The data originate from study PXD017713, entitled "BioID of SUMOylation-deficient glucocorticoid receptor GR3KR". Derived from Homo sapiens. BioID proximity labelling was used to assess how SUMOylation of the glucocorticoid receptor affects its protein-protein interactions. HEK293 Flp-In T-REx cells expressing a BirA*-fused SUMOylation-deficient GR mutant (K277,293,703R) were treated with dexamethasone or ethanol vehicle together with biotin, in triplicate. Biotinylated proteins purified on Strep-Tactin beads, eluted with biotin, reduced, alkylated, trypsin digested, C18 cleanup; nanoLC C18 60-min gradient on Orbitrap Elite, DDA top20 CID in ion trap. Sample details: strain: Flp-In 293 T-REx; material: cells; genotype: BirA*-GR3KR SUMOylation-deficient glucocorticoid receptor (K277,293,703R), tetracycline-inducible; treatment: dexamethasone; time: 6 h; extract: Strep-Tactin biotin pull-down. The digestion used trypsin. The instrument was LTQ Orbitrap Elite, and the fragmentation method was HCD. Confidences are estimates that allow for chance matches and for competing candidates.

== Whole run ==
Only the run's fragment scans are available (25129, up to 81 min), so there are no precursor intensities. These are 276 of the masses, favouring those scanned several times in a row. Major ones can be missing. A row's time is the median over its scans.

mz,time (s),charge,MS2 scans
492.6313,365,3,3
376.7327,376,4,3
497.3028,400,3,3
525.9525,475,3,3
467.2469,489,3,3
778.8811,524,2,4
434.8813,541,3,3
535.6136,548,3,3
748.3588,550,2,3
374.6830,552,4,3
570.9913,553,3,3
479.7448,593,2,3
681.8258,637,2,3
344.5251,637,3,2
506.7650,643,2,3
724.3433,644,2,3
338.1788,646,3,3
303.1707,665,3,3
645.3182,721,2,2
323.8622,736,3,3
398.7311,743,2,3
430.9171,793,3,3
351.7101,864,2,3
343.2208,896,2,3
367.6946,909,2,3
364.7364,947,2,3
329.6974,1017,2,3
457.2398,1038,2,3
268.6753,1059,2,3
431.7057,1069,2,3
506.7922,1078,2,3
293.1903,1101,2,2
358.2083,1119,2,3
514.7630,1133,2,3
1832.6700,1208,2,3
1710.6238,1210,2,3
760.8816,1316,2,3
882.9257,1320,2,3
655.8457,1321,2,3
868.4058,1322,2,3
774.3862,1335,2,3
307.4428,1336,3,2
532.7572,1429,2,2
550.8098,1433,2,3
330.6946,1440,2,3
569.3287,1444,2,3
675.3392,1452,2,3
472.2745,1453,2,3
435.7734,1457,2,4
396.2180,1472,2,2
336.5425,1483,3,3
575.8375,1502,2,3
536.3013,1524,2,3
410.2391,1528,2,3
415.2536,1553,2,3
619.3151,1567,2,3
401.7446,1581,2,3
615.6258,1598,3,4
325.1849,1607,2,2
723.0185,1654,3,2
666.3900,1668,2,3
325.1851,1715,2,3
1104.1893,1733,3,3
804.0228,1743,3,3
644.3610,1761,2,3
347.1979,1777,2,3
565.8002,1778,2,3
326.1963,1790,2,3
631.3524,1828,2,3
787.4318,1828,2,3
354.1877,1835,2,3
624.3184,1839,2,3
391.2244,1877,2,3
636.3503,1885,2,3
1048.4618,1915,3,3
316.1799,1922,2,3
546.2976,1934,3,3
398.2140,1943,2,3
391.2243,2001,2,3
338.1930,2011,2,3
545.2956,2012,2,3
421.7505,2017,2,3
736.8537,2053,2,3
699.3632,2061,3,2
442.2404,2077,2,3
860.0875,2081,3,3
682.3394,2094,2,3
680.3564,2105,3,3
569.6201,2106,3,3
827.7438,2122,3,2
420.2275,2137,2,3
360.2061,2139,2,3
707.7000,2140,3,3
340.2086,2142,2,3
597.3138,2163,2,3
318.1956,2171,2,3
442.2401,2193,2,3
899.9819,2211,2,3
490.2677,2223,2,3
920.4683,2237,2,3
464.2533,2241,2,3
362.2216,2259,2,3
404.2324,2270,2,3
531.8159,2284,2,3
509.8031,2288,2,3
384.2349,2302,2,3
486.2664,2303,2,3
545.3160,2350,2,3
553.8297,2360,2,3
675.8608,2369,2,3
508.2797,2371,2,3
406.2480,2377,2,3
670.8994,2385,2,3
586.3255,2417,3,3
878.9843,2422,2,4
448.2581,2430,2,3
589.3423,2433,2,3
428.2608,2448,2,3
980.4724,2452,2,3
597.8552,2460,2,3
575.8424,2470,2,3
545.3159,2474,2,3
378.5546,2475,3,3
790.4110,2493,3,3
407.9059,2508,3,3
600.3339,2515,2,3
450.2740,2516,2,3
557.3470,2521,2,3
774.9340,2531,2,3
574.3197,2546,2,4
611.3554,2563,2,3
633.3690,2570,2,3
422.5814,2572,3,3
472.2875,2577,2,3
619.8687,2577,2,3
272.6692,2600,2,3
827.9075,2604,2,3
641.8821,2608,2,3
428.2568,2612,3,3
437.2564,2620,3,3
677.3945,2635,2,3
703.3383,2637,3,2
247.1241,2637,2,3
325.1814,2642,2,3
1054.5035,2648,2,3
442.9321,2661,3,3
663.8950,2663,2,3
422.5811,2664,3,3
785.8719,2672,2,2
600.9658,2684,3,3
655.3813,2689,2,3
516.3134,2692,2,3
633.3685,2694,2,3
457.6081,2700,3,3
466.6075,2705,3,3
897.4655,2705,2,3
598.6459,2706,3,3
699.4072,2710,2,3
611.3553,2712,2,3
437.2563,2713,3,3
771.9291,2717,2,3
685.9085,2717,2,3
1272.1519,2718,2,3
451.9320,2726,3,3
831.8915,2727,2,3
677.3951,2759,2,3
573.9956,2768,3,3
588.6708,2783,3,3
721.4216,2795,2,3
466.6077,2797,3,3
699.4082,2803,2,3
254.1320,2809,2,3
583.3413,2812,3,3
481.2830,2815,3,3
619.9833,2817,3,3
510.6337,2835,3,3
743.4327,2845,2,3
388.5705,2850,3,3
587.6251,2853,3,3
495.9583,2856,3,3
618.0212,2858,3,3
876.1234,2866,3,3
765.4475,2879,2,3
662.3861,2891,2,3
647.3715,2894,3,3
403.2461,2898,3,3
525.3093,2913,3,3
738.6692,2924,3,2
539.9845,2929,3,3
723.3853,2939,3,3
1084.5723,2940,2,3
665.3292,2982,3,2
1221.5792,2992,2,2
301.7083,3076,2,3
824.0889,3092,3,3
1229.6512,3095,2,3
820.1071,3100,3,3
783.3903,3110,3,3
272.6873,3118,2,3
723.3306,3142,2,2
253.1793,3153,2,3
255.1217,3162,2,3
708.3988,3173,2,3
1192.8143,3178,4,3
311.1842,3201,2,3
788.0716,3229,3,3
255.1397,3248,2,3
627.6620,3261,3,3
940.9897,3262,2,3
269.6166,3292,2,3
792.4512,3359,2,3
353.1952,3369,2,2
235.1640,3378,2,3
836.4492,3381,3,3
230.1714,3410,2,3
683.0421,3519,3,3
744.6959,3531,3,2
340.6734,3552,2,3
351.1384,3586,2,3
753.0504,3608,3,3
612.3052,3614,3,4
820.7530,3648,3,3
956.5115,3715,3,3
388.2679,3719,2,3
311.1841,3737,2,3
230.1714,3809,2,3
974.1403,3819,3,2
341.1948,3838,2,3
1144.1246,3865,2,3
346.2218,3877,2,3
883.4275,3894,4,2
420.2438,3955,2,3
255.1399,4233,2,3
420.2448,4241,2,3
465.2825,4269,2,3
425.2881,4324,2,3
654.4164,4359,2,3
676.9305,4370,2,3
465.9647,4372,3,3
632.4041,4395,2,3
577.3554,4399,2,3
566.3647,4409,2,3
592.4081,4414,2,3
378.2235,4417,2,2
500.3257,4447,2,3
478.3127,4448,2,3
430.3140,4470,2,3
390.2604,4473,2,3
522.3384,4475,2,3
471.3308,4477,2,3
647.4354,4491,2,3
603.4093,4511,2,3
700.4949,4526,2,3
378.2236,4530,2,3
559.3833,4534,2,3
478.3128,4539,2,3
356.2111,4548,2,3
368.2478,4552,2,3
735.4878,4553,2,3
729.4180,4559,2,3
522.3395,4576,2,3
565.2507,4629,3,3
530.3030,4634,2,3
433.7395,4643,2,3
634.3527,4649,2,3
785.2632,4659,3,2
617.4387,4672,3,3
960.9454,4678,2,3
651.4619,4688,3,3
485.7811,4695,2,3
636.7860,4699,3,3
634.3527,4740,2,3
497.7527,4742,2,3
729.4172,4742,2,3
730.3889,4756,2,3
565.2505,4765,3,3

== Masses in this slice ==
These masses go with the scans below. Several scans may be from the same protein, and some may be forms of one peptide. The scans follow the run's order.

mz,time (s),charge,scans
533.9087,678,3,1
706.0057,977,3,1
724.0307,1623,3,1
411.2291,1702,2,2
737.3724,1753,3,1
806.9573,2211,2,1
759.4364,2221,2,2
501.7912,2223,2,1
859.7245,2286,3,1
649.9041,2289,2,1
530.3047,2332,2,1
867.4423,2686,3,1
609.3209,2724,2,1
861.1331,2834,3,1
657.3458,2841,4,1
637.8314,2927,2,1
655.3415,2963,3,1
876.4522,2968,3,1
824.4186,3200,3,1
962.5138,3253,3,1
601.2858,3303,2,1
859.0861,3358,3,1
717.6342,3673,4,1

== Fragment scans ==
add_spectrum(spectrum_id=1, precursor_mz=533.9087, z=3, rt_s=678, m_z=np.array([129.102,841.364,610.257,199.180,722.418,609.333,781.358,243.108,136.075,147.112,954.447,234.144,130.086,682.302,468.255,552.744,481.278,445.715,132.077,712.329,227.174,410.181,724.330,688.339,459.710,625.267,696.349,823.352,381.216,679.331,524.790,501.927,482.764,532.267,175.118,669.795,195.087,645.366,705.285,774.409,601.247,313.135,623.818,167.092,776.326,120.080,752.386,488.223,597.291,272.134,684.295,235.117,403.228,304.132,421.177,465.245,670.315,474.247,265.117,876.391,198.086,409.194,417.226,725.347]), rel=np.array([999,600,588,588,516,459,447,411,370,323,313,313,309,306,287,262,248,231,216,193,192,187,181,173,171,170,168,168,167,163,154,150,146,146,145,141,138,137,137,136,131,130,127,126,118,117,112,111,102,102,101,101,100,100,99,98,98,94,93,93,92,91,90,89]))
Annotated peaks:
m/z 147.112: y1 +K
m/z 234.144: y2 +S
m/z 381.216: y3 +F
m/z 682.302: y6 +GED
m/z 410.181: y7^2+ +H
m/z 876.391: y8 +G
m/z 272.134: b2 +DR
m/z 409.194: b3 +H
m/z 625.267: b5 +ES
m/z 313.135: b5^2+
m/z 724.330: b6 +V
m/z 781.358: b7 +G
m/z 459.710: b8^2+ +H
m/z 488.223: b9^2+ +G
m/z 552.744: b10^2+ +E
m/z 610.257: b11^2+ +D
m/z 129.102: y1-H2O
m/z 130.086: y1-NH3
m/z 304.132: b5-H2O^2+
m/z 601.247: b11-H2O^2+
m/z 120.080: immonium F
First choice: DRHESVGHGEDFSK 0.99

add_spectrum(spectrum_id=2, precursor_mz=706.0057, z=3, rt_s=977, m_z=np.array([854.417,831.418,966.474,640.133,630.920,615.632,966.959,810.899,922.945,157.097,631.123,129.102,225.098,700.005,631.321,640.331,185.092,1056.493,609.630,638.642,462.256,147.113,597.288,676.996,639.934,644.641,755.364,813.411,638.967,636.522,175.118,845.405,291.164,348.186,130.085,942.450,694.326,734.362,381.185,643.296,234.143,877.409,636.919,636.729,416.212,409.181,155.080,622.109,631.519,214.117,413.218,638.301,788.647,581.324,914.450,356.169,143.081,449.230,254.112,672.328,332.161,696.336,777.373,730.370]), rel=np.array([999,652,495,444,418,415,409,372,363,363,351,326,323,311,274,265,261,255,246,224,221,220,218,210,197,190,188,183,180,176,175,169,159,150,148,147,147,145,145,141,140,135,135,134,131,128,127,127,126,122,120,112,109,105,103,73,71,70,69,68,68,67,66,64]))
Annotated peaks:
m/z 147.113: y1 +K
m/z 234.143: y2 +S
m/z 291.164: y3 +G
m/z 348.186: y4 +G
m/z 449.230: y5 +T
m/z 734.362: y8 +PTS
m/z 831.418: y9 +P
m/z 416.212: y9^2+
m/z 810.899: y16^2+
m/z 854.417: y17^2+ +S
m/z 922.945: y18^2+ +H
m/z 615.632: y18^3+
m/z 644.641: y19^3+ +S
m/z 676.996: y20^3+ +P
m/z 185.092: b2 +SP
m/z 409.181: b4 +SH
m/z 643.296: b12^2+
m/z 129.102: y1-H2O
m/z 130.085: y1-NH3
m/z 813.411: y9-H2O
m/z 914.450: y10-H2O
m/z 845.405: y17-H2O^2+
m/z 254.112: b3-H2O
m/z 157.097: a2
m/z 381.185: a4
m/z 700.005: parent-H2O^3+
m/z 225.098: internal SH
First choice: SPSHSSSNRPFTPPTSTGGSK 0.99

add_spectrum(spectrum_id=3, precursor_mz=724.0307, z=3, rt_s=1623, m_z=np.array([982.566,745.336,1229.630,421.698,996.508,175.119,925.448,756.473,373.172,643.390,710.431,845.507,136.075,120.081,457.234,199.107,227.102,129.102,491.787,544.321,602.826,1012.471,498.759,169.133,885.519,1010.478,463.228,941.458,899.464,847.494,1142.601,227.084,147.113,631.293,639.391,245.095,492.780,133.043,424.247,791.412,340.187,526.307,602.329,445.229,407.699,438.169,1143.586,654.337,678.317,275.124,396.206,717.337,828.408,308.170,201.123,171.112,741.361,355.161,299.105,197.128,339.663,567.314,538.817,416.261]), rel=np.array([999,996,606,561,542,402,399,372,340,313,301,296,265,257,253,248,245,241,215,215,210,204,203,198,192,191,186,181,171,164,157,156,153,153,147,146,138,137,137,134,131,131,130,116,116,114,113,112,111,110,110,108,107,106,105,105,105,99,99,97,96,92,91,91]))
Annotated peaks:
m/z 175.119: y1 +R
m/z 416.261: y3 +QL
m/z 544.321: y4 +Q
m/z 643.390: y5 +V
m/z 756.473: y6 +L
m/z 885.519: y7 +E
m/z 982.566: y8 +P
m/z 491.787: y8^2+
m/z 1142.601: y9 +C[+57.0215]
m/z 1229.630: y10 +S
m/z 171.112: b2 +VA
m/z 308.170: b3 +H
m/z 445.229: b4 +H
m/z 631.293: b6 +GE
m/z 745.336: b7 +N
m/z 373.172: b7^2+
m/z 421.698: b8^2+ +P
m/z 941.458: b9 +V
m/z 526.307: y4-H2O
m/z 1010.478: b10-H2O
m/z 717.337: a7
m/z 169.133: internal PV-CO
m/z 197.128: internal PV
m/z 199.107: internal PE-CO
m/z 227.102: internal PE
m/z 275.124: internal HH
m/z 340.187: internal PEL
m/z 438.169: internal HGEN
m/z 567.314: internal PELVQ
m/z 133.043: immonium C(cam)
First choice: VAHHGENPVSC[+57.0215]PELVQQLR 0.99

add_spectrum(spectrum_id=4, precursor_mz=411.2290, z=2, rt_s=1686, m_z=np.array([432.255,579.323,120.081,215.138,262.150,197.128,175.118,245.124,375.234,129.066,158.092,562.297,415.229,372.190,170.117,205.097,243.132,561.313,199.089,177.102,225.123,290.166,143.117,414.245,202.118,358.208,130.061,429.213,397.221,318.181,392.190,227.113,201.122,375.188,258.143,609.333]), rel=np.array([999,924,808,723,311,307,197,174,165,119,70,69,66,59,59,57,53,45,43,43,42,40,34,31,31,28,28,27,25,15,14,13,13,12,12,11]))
Annotated peaks:
m/z 175.118: y1 +R
m/z 262.150: y2 +S
m/z 375.234: y3 +I
m/z 432.255: y4 +G
m/z 579.323: y5 +F
m/z 290.166: y5^2+
m/z 243.132: b2 +EI
m/z 158.092: y1-NH3
m/z 245.124: y2-NH3
m/z 358.208: y3-NH3
m/z 414.245: y4-H2O
m/z 415.229: y4-NH3
m/z 561.313: y5-H2O
m/z 562.297: y5-NH3
m/z 225.123: b2-H2O
m/z 372.190: b3-H2O
m/z 429.213: b4-H2O
m/z 215.138: a2
m/z 177.102: internal FG-CO
m/z 201.122: internal IS
m/z 205.097: internal FG
m/z 258.143: internal GIS
m/z 318.181: internal IFG
m/z 120.081: immonium F
First choice: EIFGISR 0.99

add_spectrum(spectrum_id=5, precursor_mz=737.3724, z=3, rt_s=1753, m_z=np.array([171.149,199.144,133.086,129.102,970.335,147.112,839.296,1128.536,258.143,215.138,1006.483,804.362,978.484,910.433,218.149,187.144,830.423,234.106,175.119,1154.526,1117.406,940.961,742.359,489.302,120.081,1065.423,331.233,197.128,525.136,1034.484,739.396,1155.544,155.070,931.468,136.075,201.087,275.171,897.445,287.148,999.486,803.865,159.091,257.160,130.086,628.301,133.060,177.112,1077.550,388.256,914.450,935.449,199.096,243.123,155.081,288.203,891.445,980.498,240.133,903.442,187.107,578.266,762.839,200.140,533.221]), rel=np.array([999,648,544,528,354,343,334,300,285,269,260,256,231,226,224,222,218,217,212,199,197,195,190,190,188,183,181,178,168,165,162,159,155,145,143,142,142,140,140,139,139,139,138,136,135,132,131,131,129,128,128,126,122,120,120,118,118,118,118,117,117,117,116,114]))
Annotated peaks:
m/z 147.112: y1 +K
m/z 275.171: y2 +Q
m/z 388.256: y3 +L
m/z 489.302: y4 +T
m/z 891.445: y7 +C[+57.0215]LE
m/z 978.484: y8 +S
m/z 1077.550: y9 +V
m/z 897.445: y16^2+
m/z 940.961: y17^2+ +S
m/z 1006.483: y18^2+ +M
m/z 199.144: b2 +VV
m/z 129.102: y1-H2O
m/z 130.086: y1-NH3
m/z 257.160: y2-H2O
m/z 258.143: y2-NH3
m/z 171.149: a2
First choice: VVMSSGGHQHLVSC[+57.0215]LETLQK 0.99

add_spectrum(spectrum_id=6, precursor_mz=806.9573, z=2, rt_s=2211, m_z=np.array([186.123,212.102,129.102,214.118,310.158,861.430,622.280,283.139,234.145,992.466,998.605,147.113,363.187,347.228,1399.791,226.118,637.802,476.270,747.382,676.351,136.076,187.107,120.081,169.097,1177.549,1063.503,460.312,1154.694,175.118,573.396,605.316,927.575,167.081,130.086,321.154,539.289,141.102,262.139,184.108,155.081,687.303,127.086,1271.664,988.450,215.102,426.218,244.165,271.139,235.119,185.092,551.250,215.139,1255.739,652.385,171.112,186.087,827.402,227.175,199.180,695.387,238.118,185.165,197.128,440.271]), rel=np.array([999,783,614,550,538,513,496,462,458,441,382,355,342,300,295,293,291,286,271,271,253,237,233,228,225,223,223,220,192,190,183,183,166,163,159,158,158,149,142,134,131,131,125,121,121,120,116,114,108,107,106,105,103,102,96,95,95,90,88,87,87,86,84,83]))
Annotated peaks:
m/z 147.113: y1 +K
m/z 234.145: y2 +S
m/z 347.228: y3 +I
m/z 460.312: y4 +I
m/z 573.396: y5 +I
m/z 927.575: y6 +K[+226.0776]
m/z 998.605: y7 +A
m/z 1154.694: y9 +GV
m/z 1255.739: y10 +T
m/z 1399.791: y12 +GS
m/z 214.118: b2 +NV
m/z 271.139: b3 +G
m/z 129.102: y1-H2O
m/z 130.086: y1-NH3
m/z 186.123: a2
m/z 652.385: internal AK[+226.0776]II
First choice: NVGSTGVAK[+226.0776]IIISK 0.90

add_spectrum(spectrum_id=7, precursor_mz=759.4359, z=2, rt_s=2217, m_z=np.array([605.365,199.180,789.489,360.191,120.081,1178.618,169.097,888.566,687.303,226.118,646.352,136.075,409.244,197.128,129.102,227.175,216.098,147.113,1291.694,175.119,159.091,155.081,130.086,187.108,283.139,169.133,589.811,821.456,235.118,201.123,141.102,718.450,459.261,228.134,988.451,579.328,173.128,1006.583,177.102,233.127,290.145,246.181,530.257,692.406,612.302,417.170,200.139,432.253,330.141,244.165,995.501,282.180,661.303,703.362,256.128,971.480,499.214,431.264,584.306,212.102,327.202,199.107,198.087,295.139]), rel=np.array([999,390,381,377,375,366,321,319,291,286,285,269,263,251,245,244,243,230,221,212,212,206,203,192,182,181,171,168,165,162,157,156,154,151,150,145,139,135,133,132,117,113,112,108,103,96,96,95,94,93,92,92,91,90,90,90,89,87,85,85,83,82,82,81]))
Against scan 4, this peptide measures about 696.41 Da heavier. Shared peaks include that scan's y1, y4 and y5.
Annotated peaks:
m/z 175.119: y1 +R
m/z 432.253: y4 +GIS
m/z 579.328: y5 +F
m/z 692.406: y6 +I
m/z 821.456: y7 +E
m/z 1006.583: y8 +K[+57.0215]
m/z 1178.618: y10 +GD
m/z 589.811: y10^2+
m/z 1291.694: y11 +I
m/z 646.352: y11^2+
m/z 227.175: b2 +LI
m/z 199.180: a2
m/z 431.264: internal IFGI
m/z 120.081: immonium F
First choice: LIIGDK[+57.0215]EIFGISR 0.60; else LIIGD[+57.0215]KEIFGISR 0.10; else LIIGDKE[+57.0215]IFGISR 0.05; else something else 0.25
The doubt is over which residue is modified.

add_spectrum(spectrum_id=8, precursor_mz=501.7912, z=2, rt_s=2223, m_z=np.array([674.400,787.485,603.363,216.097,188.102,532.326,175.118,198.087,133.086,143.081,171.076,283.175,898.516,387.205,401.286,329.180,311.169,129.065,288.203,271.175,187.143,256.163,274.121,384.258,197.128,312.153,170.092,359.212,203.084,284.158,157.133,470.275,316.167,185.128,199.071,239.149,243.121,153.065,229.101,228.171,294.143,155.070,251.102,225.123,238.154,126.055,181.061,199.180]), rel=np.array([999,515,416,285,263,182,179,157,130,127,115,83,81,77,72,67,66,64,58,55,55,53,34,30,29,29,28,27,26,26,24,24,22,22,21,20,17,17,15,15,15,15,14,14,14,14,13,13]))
Annotated peaks:
m/z 175.118: y1 +R
m/z 288.203: y2 +I
m/z 401.286: y3 +L
m/z 532.326: y4 +M
m/z 603.363: y5 +A
m/z 674.400: y6 +A
m/z 787.485: y7 +L
m/z 216.097: b2 +NT
m/z 329.180: b3 +L
m/z 271.175: y2-NH3
m/z 384.258: y3-NH3
m/z 198.087: b2-H2O
m/z 199.071: b2-NH3
m/z 311.169: b3-H2O
m/z 312.153: b3-NH3
m/z 188.102: a2
m/z 143.081: internal AA
m/z 157.133: internal LA-CO
m/z 185.128: internal LA
m/z 203.084: internal AM
m/z 256.163: internal LAA
m/z 274.121: internal AAM
m/z 316.167: internal AML
m/z 387.205: internal LAAM
First choice: NTLAAMLIR 0.99

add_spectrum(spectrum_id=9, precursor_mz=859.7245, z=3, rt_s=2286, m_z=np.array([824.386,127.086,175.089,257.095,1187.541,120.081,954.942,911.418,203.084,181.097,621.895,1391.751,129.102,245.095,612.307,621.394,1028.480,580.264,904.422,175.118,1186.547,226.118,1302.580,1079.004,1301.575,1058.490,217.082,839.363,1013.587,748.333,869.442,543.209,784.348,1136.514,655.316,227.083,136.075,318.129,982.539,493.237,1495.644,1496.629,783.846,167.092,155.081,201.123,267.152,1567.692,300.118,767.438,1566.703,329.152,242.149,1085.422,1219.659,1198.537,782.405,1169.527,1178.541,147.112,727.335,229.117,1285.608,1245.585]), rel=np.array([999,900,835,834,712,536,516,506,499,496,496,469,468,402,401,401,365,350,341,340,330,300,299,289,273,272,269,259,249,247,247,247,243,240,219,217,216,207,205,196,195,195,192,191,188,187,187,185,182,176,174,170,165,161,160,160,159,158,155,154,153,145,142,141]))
Annotated peaks: none
First choice: unassigned

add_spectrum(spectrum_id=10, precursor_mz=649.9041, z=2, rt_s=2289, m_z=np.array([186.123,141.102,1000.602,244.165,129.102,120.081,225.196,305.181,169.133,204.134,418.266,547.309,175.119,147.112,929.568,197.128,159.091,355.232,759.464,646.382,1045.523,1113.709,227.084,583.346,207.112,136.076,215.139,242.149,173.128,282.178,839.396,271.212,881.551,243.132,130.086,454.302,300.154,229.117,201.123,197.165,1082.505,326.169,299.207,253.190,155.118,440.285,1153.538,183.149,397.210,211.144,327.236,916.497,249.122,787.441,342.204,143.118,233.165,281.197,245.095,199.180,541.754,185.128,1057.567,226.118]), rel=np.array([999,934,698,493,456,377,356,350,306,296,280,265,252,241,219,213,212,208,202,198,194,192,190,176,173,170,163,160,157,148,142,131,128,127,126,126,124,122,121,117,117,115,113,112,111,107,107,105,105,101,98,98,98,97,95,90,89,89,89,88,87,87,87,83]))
Annotated peaks:
m/z 147.112: y1 +K
m/z 204.134: y2 +G
m/z 305.181: y3 +T
m/z 418.266: y4 +L
m/z 547.309: y5 +E
m/z 646.382: y6 +V
m/z 759.464: y7 +L
m/z 929.568: y9 +GI
m/z 1000.602: y10 +A
m/z 186.123: b1 +[+57.0215]-K
m/z 299.207: b2 +L
m/z 881.551: b8
m/z 129.102: y1-H2O
m/z 130.086: y1-NH3
m/z 281.197: b2-H2O
m/z 282.178: b2-NH3
m/z 271.212: a2
m/z 242.149: internal LAG
m/z 342.204: internal LVE
m/z 355.232: internal LAGI
First choice: [+57.0215]-KLAGILVELTGK 0.85; else something else 0.15

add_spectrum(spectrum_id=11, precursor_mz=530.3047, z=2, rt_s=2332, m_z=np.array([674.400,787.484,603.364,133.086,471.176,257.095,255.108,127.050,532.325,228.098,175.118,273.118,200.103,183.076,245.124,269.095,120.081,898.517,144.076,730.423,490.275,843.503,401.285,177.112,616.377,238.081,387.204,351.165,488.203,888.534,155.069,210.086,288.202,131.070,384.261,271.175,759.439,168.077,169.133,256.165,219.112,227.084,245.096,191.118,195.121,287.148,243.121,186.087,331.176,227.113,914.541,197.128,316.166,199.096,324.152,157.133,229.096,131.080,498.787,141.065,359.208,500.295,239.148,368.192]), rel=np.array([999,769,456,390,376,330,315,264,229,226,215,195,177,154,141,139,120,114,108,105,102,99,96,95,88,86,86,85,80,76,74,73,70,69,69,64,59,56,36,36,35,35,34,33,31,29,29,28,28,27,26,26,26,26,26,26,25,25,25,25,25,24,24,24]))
Relative to scan 8, the neutral mass is about 57.03 Da heavier. The peaks in common include scan 8's y1, y2, y3, y4, y5, y6 and y7. Moved by the same mass: that scan's b2 to 273.118.
Annotated peaks:
m/z 175.118: y1 +R
m/z 288.202: y2 +I
m/z 401.285: y3 +L
m/z 532.325: y4 +M
m/z 603.364: y5 +A
m/z 674.400: y6 +A
m/z 787.484: y7 +L
m/z 888.534: y8 +T
m/z 273.118: b2 +[+57.0215]-NT
m/z 271.175: y2-NH3
m/z 384.261: y3-NH3
m/z 255.108: b2-H2O
m/z 368.192: b3-H2O
m/z 144.076: a1
m/z 245.124: a2
m/z 256.165: internal LAA
m/z 316.166: internal AML
m/z 387.204: internal LAAM
First choice: [+57.0215]-NTLAAMLIR 0.90

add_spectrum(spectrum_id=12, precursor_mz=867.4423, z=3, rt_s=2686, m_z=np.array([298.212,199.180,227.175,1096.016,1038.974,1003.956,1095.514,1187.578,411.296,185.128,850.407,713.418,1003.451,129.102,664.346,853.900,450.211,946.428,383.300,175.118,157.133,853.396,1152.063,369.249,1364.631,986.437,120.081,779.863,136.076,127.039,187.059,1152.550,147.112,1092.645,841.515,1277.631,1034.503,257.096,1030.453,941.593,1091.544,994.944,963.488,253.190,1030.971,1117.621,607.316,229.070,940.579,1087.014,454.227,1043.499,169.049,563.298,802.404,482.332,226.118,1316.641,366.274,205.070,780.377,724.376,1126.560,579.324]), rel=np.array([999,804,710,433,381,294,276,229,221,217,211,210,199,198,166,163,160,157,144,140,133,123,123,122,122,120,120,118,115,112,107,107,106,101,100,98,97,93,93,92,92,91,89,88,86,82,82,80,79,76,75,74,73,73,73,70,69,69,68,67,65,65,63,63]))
Annotated peaks:
m/z 175.118: y1 +R
m/z 450.211: y4 +GMS
m/z 563.298: y5 +L
m/z 664.346: y6 +T
m/z 850.407: y8 +GE
m/z 963.488: y9 +L
m/z 1091.544: y10 +Q
m/z 1277.631: y12 +GE
m/z 1364.631: y13 +S
m/z 779.863: y14^2+ +H[+57.0215]
m/z 853.396: y15^2+ +F
m/z 946.428: y17^2+ +GE
m/z 1003.451: y18^2+ +N
m/z 1038.974: y19^2+ +A
m/z 1095.514: y20^2+ +L
m/z 1152.063: y21^2+ +L
m/z 1187.578: y22^2+ +A
m/z 227.175: b2 +LI
m/z 298.212: b3 +A
m/z 411.296: b4 +L
m/z 994.944: y18-NH3^2+
m/z 1030.453: y19-NH3^2+
m/z 1087.014: y20-NH3^2+
m/z 199.180: a2
m/z 383.300: a4
m/z 157.133: internal IA-CO
m/z 185.128: internal IA
m/z 369.249: internal ALLA
m/z 120.081: immonium F
m/z 853.900: y15^2+ M+1
m/z 1003.956: y18^2+ M+1
m/z 1096.016: y20^2+ M+1
First choice: LIALLANGEFH[+57.0215]SGEQLGETLGMSR 0.75; else something else 0.25

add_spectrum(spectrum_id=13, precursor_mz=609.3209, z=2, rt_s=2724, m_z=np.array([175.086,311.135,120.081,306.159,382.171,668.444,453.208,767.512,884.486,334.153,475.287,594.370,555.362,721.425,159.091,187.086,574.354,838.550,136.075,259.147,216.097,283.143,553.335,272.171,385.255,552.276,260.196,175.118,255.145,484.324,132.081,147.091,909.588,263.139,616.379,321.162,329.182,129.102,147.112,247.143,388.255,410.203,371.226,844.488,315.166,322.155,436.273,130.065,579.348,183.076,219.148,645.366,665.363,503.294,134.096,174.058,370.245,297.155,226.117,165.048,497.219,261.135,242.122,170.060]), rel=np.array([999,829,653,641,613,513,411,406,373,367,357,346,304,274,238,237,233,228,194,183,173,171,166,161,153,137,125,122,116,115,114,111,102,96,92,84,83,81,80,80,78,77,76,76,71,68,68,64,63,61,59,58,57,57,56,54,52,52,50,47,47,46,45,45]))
Annotated peaks:
m/z 147.112: y1 +K
m/z 260.196: y2 +L
m/z 388.255: y3 +Q
m/z 475.287: y4 +S
m/z 574.354: y5 +V
m/z 721.425: y6 +F
m/z 884.486: y7 +Y
m/z 334.153: b2 +FW
m/z 497.219: b3 +Y
m/z 129.102: y1-H2O
m/z 370.245: y3-H2O
m/z 371.226: y3-NH3
m/z 306.159: a2
m/z 297.155: internal VSQ-H2O
m/z 315.166: internal VSQ
m/z 329.182: internal SQL
m/z 120.081: immonium F
m/z 136.075: immonium Y
m/z 159.091: immonium W
First choice: FWYFVSQLK 0.99

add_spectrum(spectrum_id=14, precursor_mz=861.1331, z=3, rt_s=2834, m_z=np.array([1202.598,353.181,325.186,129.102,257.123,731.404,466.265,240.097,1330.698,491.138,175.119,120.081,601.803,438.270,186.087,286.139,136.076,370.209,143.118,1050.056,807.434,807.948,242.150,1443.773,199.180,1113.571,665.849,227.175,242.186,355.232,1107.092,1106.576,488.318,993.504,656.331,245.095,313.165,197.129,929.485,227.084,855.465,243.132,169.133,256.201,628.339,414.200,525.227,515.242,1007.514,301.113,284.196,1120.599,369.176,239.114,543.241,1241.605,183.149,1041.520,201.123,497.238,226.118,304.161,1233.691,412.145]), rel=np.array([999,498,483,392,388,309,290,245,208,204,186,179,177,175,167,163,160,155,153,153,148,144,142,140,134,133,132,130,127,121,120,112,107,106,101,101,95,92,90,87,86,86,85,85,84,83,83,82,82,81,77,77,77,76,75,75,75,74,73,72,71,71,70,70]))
Annotated peaks:
m/z 175.119: y1 +R
m/z 488.318: y4 +ISL
m/z 731.404: y7 +GGE
m/z 1202.598: y10 +PWM[+57.0215]
m/z 601.803: y10^2+
m/z 1330.698: y11 +K
m/z 665.849: y11^2+
m/z 1443.773: y12 +I
m/z 993.504: y17^2+
m/z 1050.056: y18^2+ +L
m/z 186.087: b2 +QG
m/z 257.123: b3 +A
m/z 370.209: b4 +L
m/z 239.114: b3-H2O
m/z 240.097: b3-NH3
m/z 353.181: b4-NH3
m/z 466.265: b5-NH3
m/z 1007.514: b10-H2O
m/z 1120.599: b11-H2O
m/z 1233.691: b12-H2O
m/z 855.465: parent-NH3^3+
m/z 199.180: internal LL-CO
m/z 201.123: internal IS
m/z 227.175: internal LL
m/z 242.150: internal GAL
m/z 242.186: internal IK
m/z 243.132: internal LE
m/z 284.196: internal GII
m/z 286.139: internal DGI
m/z 301.113: internal QDG
m/z 355.232: internal GALL
m/z 414.200: internal QDGI
First choice: QGALLLEQDGIIKPWM[+57.0215]GGEISLR 0.70; else QGALLLEQDGIIKPWMGGE[+57.0215]ISLR 0.05; else something else 0.25
The doubt is over which residue is modified.

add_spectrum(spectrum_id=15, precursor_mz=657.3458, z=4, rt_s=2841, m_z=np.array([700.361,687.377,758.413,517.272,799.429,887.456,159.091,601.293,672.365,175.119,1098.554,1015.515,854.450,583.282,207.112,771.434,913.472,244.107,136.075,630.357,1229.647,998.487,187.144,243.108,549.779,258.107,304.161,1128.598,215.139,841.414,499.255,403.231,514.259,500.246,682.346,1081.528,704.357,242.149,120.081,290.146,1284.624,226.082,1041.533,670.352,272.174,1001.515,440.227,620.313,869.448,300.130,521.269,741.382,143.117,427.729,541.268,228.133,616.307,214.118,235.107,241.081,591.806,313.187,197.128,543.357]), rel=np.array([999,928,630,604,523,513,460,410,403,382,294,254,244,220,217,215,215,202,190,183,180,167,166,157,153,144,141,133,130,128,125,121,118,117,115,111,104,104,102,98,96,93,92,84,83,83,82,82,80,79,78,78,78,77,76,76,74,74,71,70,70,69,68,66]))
Annotated peaks:
m/z 175.119: y1 +R
m/z 290.146: y2 +D
m/z 403.231: y3 +L
m/z 517.272: y4 +N
m/z 630.357: y5 +I
m/z 687.377: y6 +G
m/z 758.413: y7 +A
m/z 887.456: y8 +E
m/z 1015.515: y9 +Q
m/z 1128.598: y10 +L
m/z 1229.647: y11 +T
m/z 514.259: b4
m/z 601.293: b5 +S
m/z 700.361: b6 +V
m/z 799.429: b7 +V
m/z 913.472: b8 +N
m/z 1041.533: b9 +Q
m/z 521.269: b9^2+
m/z 1098.554: b10 +G
m/z 549.779: b10^2+
m/z 1284.624: b11 +W
m/z 500.246: y4-NH3
m/z 670.352: y6-NH3
m/z 741.382: y7-NH3
m/z 869.448: y8-H2O
m/z 998.487: y9-NH3
m/z 120.081: b2-NH3^2+
m/z 583.282: b5-H2O
m/z 682.346: b6-H2O
m/z 1081.528: b10-NH3
m/z 541.268: b10-NH3^2+
m/z 672.365: a6
m/z 771.434: a7
m/z 187.144: internal IT-CO
m/z 197.128: internal IT-H2O
m/z 214.118: internal VN
m/z 215.139: internal IT
m/z 228.133: internal IN
m/z 242.149: internal LQ
m/z 243.108: internal NQ
m/z 244.107: internal GW
m/z 258.107: internal QE
m/z 300.130: internal NQG
m/z 313.187: internal VVN
m/z 159.091: immonium W
First choice: RVEESVVNQGWITLQEAGINLDR 0.99

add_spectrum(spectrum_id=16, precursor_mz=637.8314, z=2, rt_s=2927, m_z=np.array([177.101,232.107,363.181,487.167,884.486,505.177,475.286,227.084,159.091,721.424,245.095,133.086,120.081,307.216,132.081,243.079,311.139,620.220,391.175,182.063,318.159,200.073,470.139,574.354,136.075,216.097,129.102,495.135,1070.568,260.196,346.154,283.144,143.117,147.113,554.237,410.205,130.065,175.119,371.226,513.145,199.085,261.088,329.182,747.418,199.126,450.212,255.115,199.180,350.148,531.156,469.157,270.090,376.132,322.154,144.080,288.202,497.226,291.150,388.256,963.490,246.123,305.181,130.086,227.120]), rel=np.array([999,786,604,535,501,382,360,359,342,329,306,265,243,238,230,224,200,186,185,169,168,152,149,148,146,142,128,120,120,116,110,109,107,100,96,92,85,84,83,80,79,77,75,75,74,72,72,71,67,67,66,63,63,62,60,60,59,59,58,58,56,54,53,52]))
Against scan 13, this peptide measures about 57.02 Da heavier. Recurring here: that scan's y1, y2, y3, y4, y5, y6 and y7. Moved by the same mass: that scan's b2 to 391.175, b3 to 554.237.
Annotated peaks:
m/z 147.113: y1 +K
m/z 260.196: y2 +L
m/z 388.256: y3 +Q
m/z 475.286: y4 +S
m/z 574.354: y5 +V
m/z 721.424: y6 +F
m/z 884.486: y7 +Y
m/z 1070.568: y8 +W
m/z 391.175: b2 +[+57.0215]-FW
m/z 554.237: b3 +Y
m/z 129.102: y1-H2O
m/z 130.086: y1-NH3
m/z 371.226: y3-NH3
m/z 177.101: a1
m/z 363.181: a2
m/z 329.182: internal SQL
m/z 410.205: internal YFV
m/z 120.081: immonium F
m/z 136.075: immonium Y
m/z 159.091: immonium W
First choice: [+57.0215]-FWYFVSQLK 0.85; else something else 0.15

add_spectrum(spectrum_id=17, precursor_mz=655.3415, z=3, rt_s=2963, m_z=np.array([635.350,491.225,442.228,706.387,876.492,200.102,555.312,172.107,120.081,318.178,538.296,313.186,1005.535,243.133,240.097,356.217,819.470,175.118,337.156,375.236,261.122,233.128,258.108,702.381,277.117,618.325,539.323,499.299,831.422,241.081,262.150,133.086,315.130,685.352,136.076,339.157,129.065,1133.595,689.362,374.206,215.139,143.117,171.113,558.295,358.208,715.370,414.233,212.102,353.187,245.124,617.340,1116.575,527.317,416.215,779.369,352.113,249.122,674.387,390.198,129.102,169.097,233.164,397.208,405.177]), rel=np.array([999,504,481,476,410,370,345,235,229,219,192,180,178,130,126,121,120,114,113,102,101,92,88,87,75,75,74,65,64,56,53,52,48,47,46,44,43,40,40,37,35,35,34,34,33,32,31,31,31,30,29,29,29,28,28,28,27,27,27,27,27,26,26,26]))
Annotated peaks:
m/z 175.118: y1 +R
m/z 262.150: y2 +S
m/z 375.236: y3 +L
m/z 538.296: y4 +Y
m/z 635.350: y5 +P
m/z 318.178: y5^2+
m/z 706.387: y6 +A
m/z 819.470: y7 +L
m/z 876.492: y8 +G
m/z 1005.535: y9 +E
m/z 1133.595: y10 +Q
m/z 129.065: b1 +[+57.0215]-A
m/z 200.102: b2 +A
m/z 313.186: b3 +L
m/z 442.228: b4 +E
m/z 555.312: b5 +L
m/z 702.381: b6 +F
m/z 831.422: b7 +E
m/z 245.124: y2-NH3
m/z 358.208: y3-NH3
m/z 617.340: y5-H2O
m/z 618.325: y5-NH3
m/z 689.362: y6-NH3
m/z 1116.575: y10-NH3
m/z 558.295: y10-H2O^2+
m/z 172.107: a2
m/z 414.233: a4
m/z 527.317: a5
m/z 674.387: a6
m/z 143.117: internal GL-CO
m/z 169.097: internal AP
m/z 171.113: internal GL
m/z 215.139: internal LE-CO
m/z 233.128: internal PY-CO
m/z 240.097: internal EQ-H2O
m/z 243.133: internal LE
m/z 249.122: internal FE-CO
m/z 258.108: internal EQ
m/z 261.122: internal PY
m/z 277.117: internal FE
m/z 315.130: internal QEG
m/z 356.217: internal LEL
m/z 374.206: internal PYL
m/z 390.198: internal ELF
m/z 405.177: internal FEQ
m/z 120.081: immonium F
m/z 136.076: immonium Y
First choice: [+57.0215]-AALELFEQEGLAPYLSR 0.90

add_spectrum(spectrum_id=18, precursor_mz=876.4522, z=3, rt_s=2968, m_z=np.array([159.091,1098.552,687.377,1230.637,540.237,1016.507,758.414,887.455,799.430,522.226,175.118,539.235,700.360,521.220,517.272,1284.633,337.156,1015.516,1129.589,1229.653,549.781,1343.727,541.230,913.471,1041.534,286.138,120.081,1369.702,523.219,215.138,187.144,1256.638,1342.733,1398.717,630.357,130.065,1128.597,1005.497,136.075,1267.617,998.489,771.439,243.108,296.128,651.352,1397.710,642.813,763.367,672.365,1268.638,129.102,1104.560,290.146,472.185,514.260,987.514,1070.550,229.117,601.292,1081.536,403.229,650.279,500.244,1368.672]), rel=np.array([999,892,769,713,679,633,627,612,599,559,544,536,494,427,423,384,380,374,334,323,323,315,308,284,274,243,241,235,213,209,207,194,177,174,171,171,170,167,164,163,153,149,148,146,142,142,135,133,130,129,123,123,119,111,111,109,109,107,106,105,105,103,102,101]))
Annotated peaks:
m/z 175.118: y1 +R
m/z 290.146: y2 +D
m/z 403.229: y3 +L
m/z 517.272: y4 +N
m/z 630.357: y5 +I
m/z 687.377: y6 +G
m/z 758.414: y7 +A
m/z 887.455: y8 +E
m/z 1015.516: y9 +Q
m/z 1128.597: y10 +L
m/z 1229.653: y11 +T
m/z 1342.733: y12 +I
m/z 514.260: b4
m/z 601.292: b5 +S
m/z 700.360: b6 +V
m/z 799.430: b7 +V
m/z 913.471: b8 +N
m/z 1041.534: b9 +Q
m/z 1098.552: b10 +G
m/z 549.781: b10^2+
m/z 1284.633: b11 +W
m/z 642.813: b11^2+
m/z 1397.710: b12 +I
m/z 500.244: y4-NH3
m/z 998.489: y9-NH3
m/z 120.081: b2-NH3^2+
m/z 1081.536: b10-NH3
m/z 1267.617: b11-NH3
m/z 672.365: a6
m/z 771.439: a7
m/z 1070.550: a10
m/z 1256.638: a11
m/z 187.144: internal IT-CO
m/z 215.138: internal IT
m/z 229.117: internal VE
m/z 243.108: internal NQ
m/z 159.091: immonium W
m/z 1343.727: y12 M+1
m/z 1398.717: b12 M+1
First choice: RVEESVVNQGWITLQEAGINLDR picked at isotope +1 0.55; else RVEESVVNQGWITLQ[+0.9840]EAGINLDR 0.30; else something else 0.15
The extra dalton could be deamidation or an isotope peak.

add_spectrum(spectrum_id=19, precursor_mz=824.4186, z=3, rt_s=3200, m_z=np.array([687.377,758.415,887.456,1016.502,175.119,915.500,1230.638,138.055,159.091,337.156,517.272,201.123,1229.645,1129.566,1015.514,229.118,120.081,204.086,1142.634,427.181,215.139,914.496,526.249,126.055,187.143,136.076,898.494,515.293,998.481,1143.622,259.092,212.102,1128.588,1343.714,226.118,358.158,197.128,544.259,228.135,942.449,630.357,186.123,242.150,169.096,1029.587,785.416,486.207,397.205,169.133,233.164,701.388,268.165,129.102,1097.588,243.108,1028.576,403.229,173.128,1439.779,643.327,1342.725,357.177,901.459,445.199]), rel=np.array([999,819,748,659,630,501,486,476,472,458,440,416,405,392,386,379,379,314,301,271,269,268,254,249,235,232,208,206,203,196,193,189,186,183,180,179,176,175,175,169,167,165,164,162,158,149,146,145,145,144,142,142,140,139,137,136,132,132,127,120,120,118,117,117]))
Annotated peaks:
m/z 175.119: y1 +R
m/z 403.229: y3 +LD
m/z 517.272: y4 +N
m/z 630.357: y5 +I
m/z 687.377: y6 +G
m/z 758.415: y7 +A
m/z 887.456: y8 +E
m/z 1016.502: y9 +Q[+0.9840]
m/z 1230.638: y11 +TL
m/z 1343.714: y12 +I
m/z 229.118: b2 +VE
m/z 358.158: b3 +E
m/z 544.259: b5 +SV
m/z 643.327: b6 +V
m/z 942.449: b9 +NQG
m/z 998.481: y9-H2O
m/z 427.181: b4-H2O
m/z 526.249: b5-H2O
m/z 201.123: a2
m/z 187.143: internal IT-CO
m/z 197.128: internal IT-H2O
m/z 215.139: internal IT
m/z 228.135: internal IN
m/z 242.150: internal AGI
m/z 243.108: internal NQ
m/z 259.092: internal EE
m/z 486.207: internal NQGW
m/z 159.091: immonium W
First choice: VEESVVNQGWITLQ[+0.9840]EAGINLDR 0.40; else VEESVVNQGWITLQEAGINLDR picked at isotope +1 0.40; else VEESVVN[+0.9840]QGWITLQEAGINLDR 0.05; else VEESVVNQ[+0.9840]GWITLQEAGINLDR 0.05

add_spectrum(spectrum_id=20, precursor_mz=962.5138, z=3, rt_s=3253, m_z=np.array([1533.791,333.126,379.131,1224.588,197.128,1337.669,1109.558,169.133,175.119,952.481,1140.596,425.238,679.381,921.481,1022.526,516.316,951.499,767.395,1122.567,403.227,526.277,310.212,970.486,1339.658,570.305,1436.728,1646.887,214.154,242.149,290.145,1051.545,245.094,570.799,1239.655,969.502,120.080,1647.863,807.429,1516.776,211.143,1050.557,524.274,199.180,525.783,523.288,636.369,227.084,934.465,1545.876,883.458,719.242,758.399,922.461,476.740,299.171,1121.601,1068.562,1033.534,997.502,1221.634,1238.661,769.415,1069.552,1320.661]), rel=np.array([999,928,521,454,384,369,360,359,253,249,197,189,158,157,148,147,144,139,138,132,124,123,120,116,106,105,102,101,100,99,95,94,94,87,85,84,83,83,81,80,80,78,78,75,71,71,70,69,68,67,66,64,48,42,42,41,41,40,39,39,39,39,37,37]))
Annotated peaks:
m/z 175.119: y1 +R
m/z 290.145: y2 +D
m/z 403.227: y3 +L
m/z 516.316: y4 +L
m/z 679.381: y5 +Y
m/z 807.429: y6 +Q
m/z 921.481: y7 +N
m/z 1022.526: y8 +T
m/z 1109.558: y9 +S
m/z 1224.588: y10 +D
m/z 1337.669: y11 +I
m/z 1436.728: y12 +V
m/z 1533.791: y13 +P
m/z 767.395: y13^2+
m/z 1646.887: y14 +L
m/z 242.149: b2 +QI
m/z 769.415: b7
m/z 883.458: b9 +GG
m/z 970.486: b10 +S
m/z 1069.552: b11 +V
m/z 1140.596: b12 +A
m/z 1239.655: b13 +V
m/z 1320.661: y11-NH3
m/z 1516.776: y13-NH3
m/z 758.399: y13-H2O^2+
m/z 1050.557: y20-NH3^2+
m/z 523.288: b5-H2O
m/z 524.274: b5-NH3
m/z 636.369: b6-H2O
m/z 952.481: b10-H2O
m/z 1051.545: b11-H2O
m/z 1122.567: b12-H2O
m/z 1221.634: b13-H2O
m/z 214.154: a2
m/z 169.133: internal PV-CO
m/z 197.128: internal PV
m/z 211.143: internal LP
m/z 310.212: internal VLP
m/z 425.238: internal PVID
First choice: QILGQ[+0.9840]LDGGSVAVLPVIDSTNQYLLDR 0.90; else Q[+0.9840]ILGQLDGGSVAVLPVIDSTNQYLLDR 0.05
The doubt is over which residue is modified.

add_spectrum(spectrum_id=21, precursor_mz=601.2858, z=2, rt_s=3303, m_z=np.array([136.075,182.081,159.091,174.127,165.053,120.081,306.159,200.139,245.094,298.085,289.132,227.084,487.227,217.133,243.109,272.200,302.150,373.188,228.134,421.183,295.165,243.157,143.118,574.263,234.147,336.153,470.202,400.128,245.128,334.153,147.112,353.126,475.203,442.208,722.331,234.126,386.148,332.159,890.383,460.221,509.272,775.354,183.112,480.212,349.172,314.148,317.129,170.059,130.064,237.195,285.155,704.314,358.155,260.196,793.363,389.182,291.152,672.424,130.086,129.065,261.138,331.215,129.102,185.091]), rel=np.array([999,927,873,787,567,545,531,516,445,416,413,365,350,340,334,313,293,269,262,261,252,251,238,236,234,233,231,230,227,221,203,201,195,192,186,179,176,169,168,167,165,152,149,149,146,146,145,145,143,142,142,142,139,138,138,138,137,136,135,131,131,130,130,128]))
Annotated peaks:
m/z 182.081: y1 +Y
m/z 295.165: y2 +L
m/z 334.153: b2 +WF
m/z 421.183: b3 +S
m/z 722.331: b6 +PFG
m/z 793.363: b7 +A
m/z 704.314: b6-H2O
m/z 775.354: b7-H2O
m/z 890.383: b8-NH3
m/z 306.159: a2
m/z 243.109: internal GAN
m/z 302.150: internal PFG
m/z 314.148: internal FSP-H2O
m/z 332.159: internal FSP
m/z 373.188: internal PFGA
m/z 389.182: internal SPFG
m/z 487.227: internal PFGAN
m/z 120.081: immonium F
m/z 136.075: immonium Y
m/z 159.091: immonium W
First choice: WFSPFGANLY 0.99

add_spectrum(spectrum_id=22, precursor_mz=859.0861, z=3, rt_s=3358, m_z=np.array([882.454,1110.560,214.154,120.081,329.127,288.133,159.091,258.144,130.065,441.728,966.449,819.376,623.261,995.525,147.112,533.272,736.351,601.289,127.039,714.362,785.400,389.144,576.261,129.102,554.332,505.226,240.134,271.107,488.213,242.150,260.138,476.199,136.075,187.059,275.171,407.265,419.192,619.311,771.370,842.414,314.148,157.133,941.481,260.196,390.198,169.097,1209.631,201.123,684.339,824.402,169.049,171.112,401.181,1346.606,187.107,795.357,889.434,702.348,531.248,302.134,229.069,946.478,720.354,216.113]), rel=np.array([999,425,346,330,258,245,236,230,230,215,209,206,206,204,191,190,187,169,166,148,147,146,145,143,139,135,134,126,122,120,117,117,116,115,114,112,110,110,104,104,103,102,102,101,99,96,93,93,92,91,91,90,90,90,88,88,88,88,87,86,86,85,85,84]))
Annotated peaks:
m/z 147.112: y1 +K
m/z 260.196: y2 +L
m/z 407.265: y3 +F
m/z 554.332: y4 +F
m/z 714.362: y5 +C[+57.0215]
m/z 785.400: y6 +A
m/z 882.454: y7 +P
m/z 441.728: y7^2+
m/z 1110.560: y9 +DL
m/z 1209.631: y10 +V
m/z 288.133: b2 +WT
m/z 129.102: y1-H2O
m/z 260.138: a2
m/z 302.134: internal SVD
m/z 329.127: internal PAC[+57.0215]
m/z 419.192: internal PSFS
m/z 476.199: internal PAC[+57.0215]F
m/z 619.311: internal PSFSSI
m/z 623.261: internal PAC[+57.0215]FF
m/z 736.351: internal PAC[+57.0215]FFL
m/z 120.081: immonium F
m/z 159.091: immonium W
First choice: WTPSFSSITSANSVDLPAC[+57.0215]FFLK 0.99

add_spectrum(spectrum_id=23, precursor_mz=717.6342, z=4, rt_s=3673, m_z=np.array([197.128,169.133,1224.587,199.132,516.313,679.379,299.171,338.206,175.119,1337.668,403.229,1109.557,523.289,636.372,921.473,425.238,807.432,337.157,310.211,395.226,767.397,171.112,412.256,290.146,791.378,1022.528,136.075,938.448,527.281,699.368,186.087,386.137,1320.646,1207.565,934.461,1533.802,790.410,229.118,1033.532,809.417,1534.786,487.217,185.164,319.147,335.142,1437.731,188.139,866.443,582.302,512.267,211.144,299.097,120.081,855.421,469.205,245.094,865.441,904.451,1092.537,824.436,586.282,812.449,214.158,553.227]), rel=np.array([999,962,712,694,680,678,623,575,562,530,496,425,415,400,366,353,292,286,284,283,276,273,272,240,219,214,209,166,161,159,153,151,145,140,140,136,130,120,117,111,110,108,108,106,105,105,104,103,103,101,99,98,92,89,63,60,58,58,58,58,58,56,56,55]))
Compared with scan 20, the neutral mass is about 18.01 Da lighter. The peaks in common include scan 20's y6, y7, y8, y9, y10, y11, y13 and y13^2+. Moved by the same mass: scan 20's b9 to 865.441.
Annotated peaks:
m/z 175.119: y1 +R
m/z 290.146: y2 +D
m/z 403.229: y3 +L
m/z 516.313: y4 +L
m/z 679.379: y5 +Y
m/z 807.432: y6 +Q
m/z 921.473: y7 +N
m/z 1022.528: y8 +T
m/z 1109.557: y9 +S
m/z 1224.587: y10 +D
m/z 1337.668: y11 +I
m/z 1533.802: y13 +PV
m/z 767.397: y13^2+
m/z 338.206: b3 +[-17.0265]-QIL
m/z 395.226: b4 +G
m/z 523.289: b5 +Q
m/z 636.372: b6 +L
m/z 865.441: b9 +DGG
m/z 904.451: y7-NH3
m/z 1092.537: y9-NH3
m/z 1207.565: y10-NH3
m/z 1320.646: y11-NH3
m/z 790.410: b8-H2O
m/z 934.461: b10-H2O
m/z 1033.532: b11-H2O
m/z 197.128: a2
m/z 310.211: a3
m/z 171.112: internal LG
m/z 186.087: internal GQ
m/z 211.144: internal LP
m/z 229.118: internal LD
m/z 299.171: internal LGQ
m/z 412.256: internal ILGQ
m/z 425.238: internal PVID
m/z 512.267: internal PVIDS
m/z 136.075: immonium Y
First choice: [-17.0265]-QILGQLDGGSVAVLPVIDSTNQYLLDR 0.99

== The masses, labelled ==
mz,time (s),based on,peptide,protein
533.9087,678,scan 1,DRHESVGHGEDFSK,MED1
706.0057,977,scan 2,SPSHSSSNRPFTPPTSTGGSK,MED1
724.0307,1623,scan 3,VAHHGENPVSC[+57.0215]PELVQQLR,MED1
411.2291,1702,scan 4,EIFGISR,"birA of Escherichia coli, a contaminant"
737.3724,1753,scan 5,VVMSSGGHQHLVSC[+57.0215]LETLQK,MED1
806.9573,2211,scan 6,NVGSTGVAK[+226.0776]IIISK,MED1
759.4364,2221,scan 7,LIIGDK[+57.0215]EIFGISR (uncertain),"birA of Escherichia coli, a contaminant, if the peptide is right"
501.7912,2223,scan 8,NTLAAMLIR,"birA of Escherichia coli, a contaminant"
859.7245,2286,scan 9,unlabelled,-
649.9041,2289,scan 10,[+57.0215]-KLAGILVELTGK,"birA of Escherichia coli, a contaminant"
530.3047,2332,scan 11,[+57.0215]-NTLAAMLIR,"birA of Escherichia coli, a contaminant"
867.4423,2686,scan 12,LIALLANGEFH[+57.0215]SGEQLGETLGMSR (uncertain),"birA of Escherichia coli, a contaminant, if the peptide is right"
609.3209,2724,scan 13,FWYFVSQLK,RPL18A
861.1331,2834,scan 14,QGALLLEQDGIIKPWM[+57.0215]GGEISLR (uncertain),"birA of Escherichia coli, a contaminant, if the peptide is right"
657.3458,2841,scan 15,RVEESVVNQGWITLQEAGINLDR,"birA of Escherichia coli, a contaminant"
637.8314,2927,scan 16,[+57.0215]-FWYFVSQLK,RPL18A
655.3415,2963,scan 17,[+57.0215]-AALELFEQEGLAPYLSR,"birA of Escherichia coli, a contaminant"
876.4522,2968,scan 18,RVEESVVNQGWITLQEAGINLDR picked at isotope +1 (uncertain),"birA of Escherichia coli, a contaminant"
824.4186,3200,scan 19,VEESVVNQGWITLQ[+0.9840]EAGINLDR (modification uncertain),"birA of Escherichia coli, a contaminant"
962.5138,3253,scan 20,QILGQ[+0.9840]LDGGSVAVLPVIDSTNQYLLDR (site uncertain),"birA of Escherichia coli, a contaminant"
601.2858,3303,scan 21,WFSPFGANLY,"birA of Escherichia coli, a contaminant"
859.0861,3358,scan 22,WTPSFSSITSANSVDLPAC[+57.0215]FFLK,MED1
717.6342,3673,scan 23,[-17.0265]-QILGQLDGGSVAVLPVIDSTNQYLLDR,"birA of Escherichia coli, a contaminant"

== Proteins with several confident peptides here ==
- Scans 1, 2, 3, 5, 6 and 22: 6 peptides of Mediator of RNA polymerase II transcription subunit 1 (MED1, Q15648). These scans cover residues 48-67, 125-143, 284-306, 584-597, 1021-1041 and 1383-1396 of its 1581 residues.
- Scans 4, 8, 10, 11, 15, 17, 18, 19, 20, 21 and 23: 8 peptides of Bifunctional ligase/repressor BirA (birA, P06709, Escherichia coli), a common contaminant. These scans cover residues 71-97, 123-132, 183-194, 213-244, 248-264 and 284-290 of its 321 residues. Scans 7, 12 and 14 may belong here too.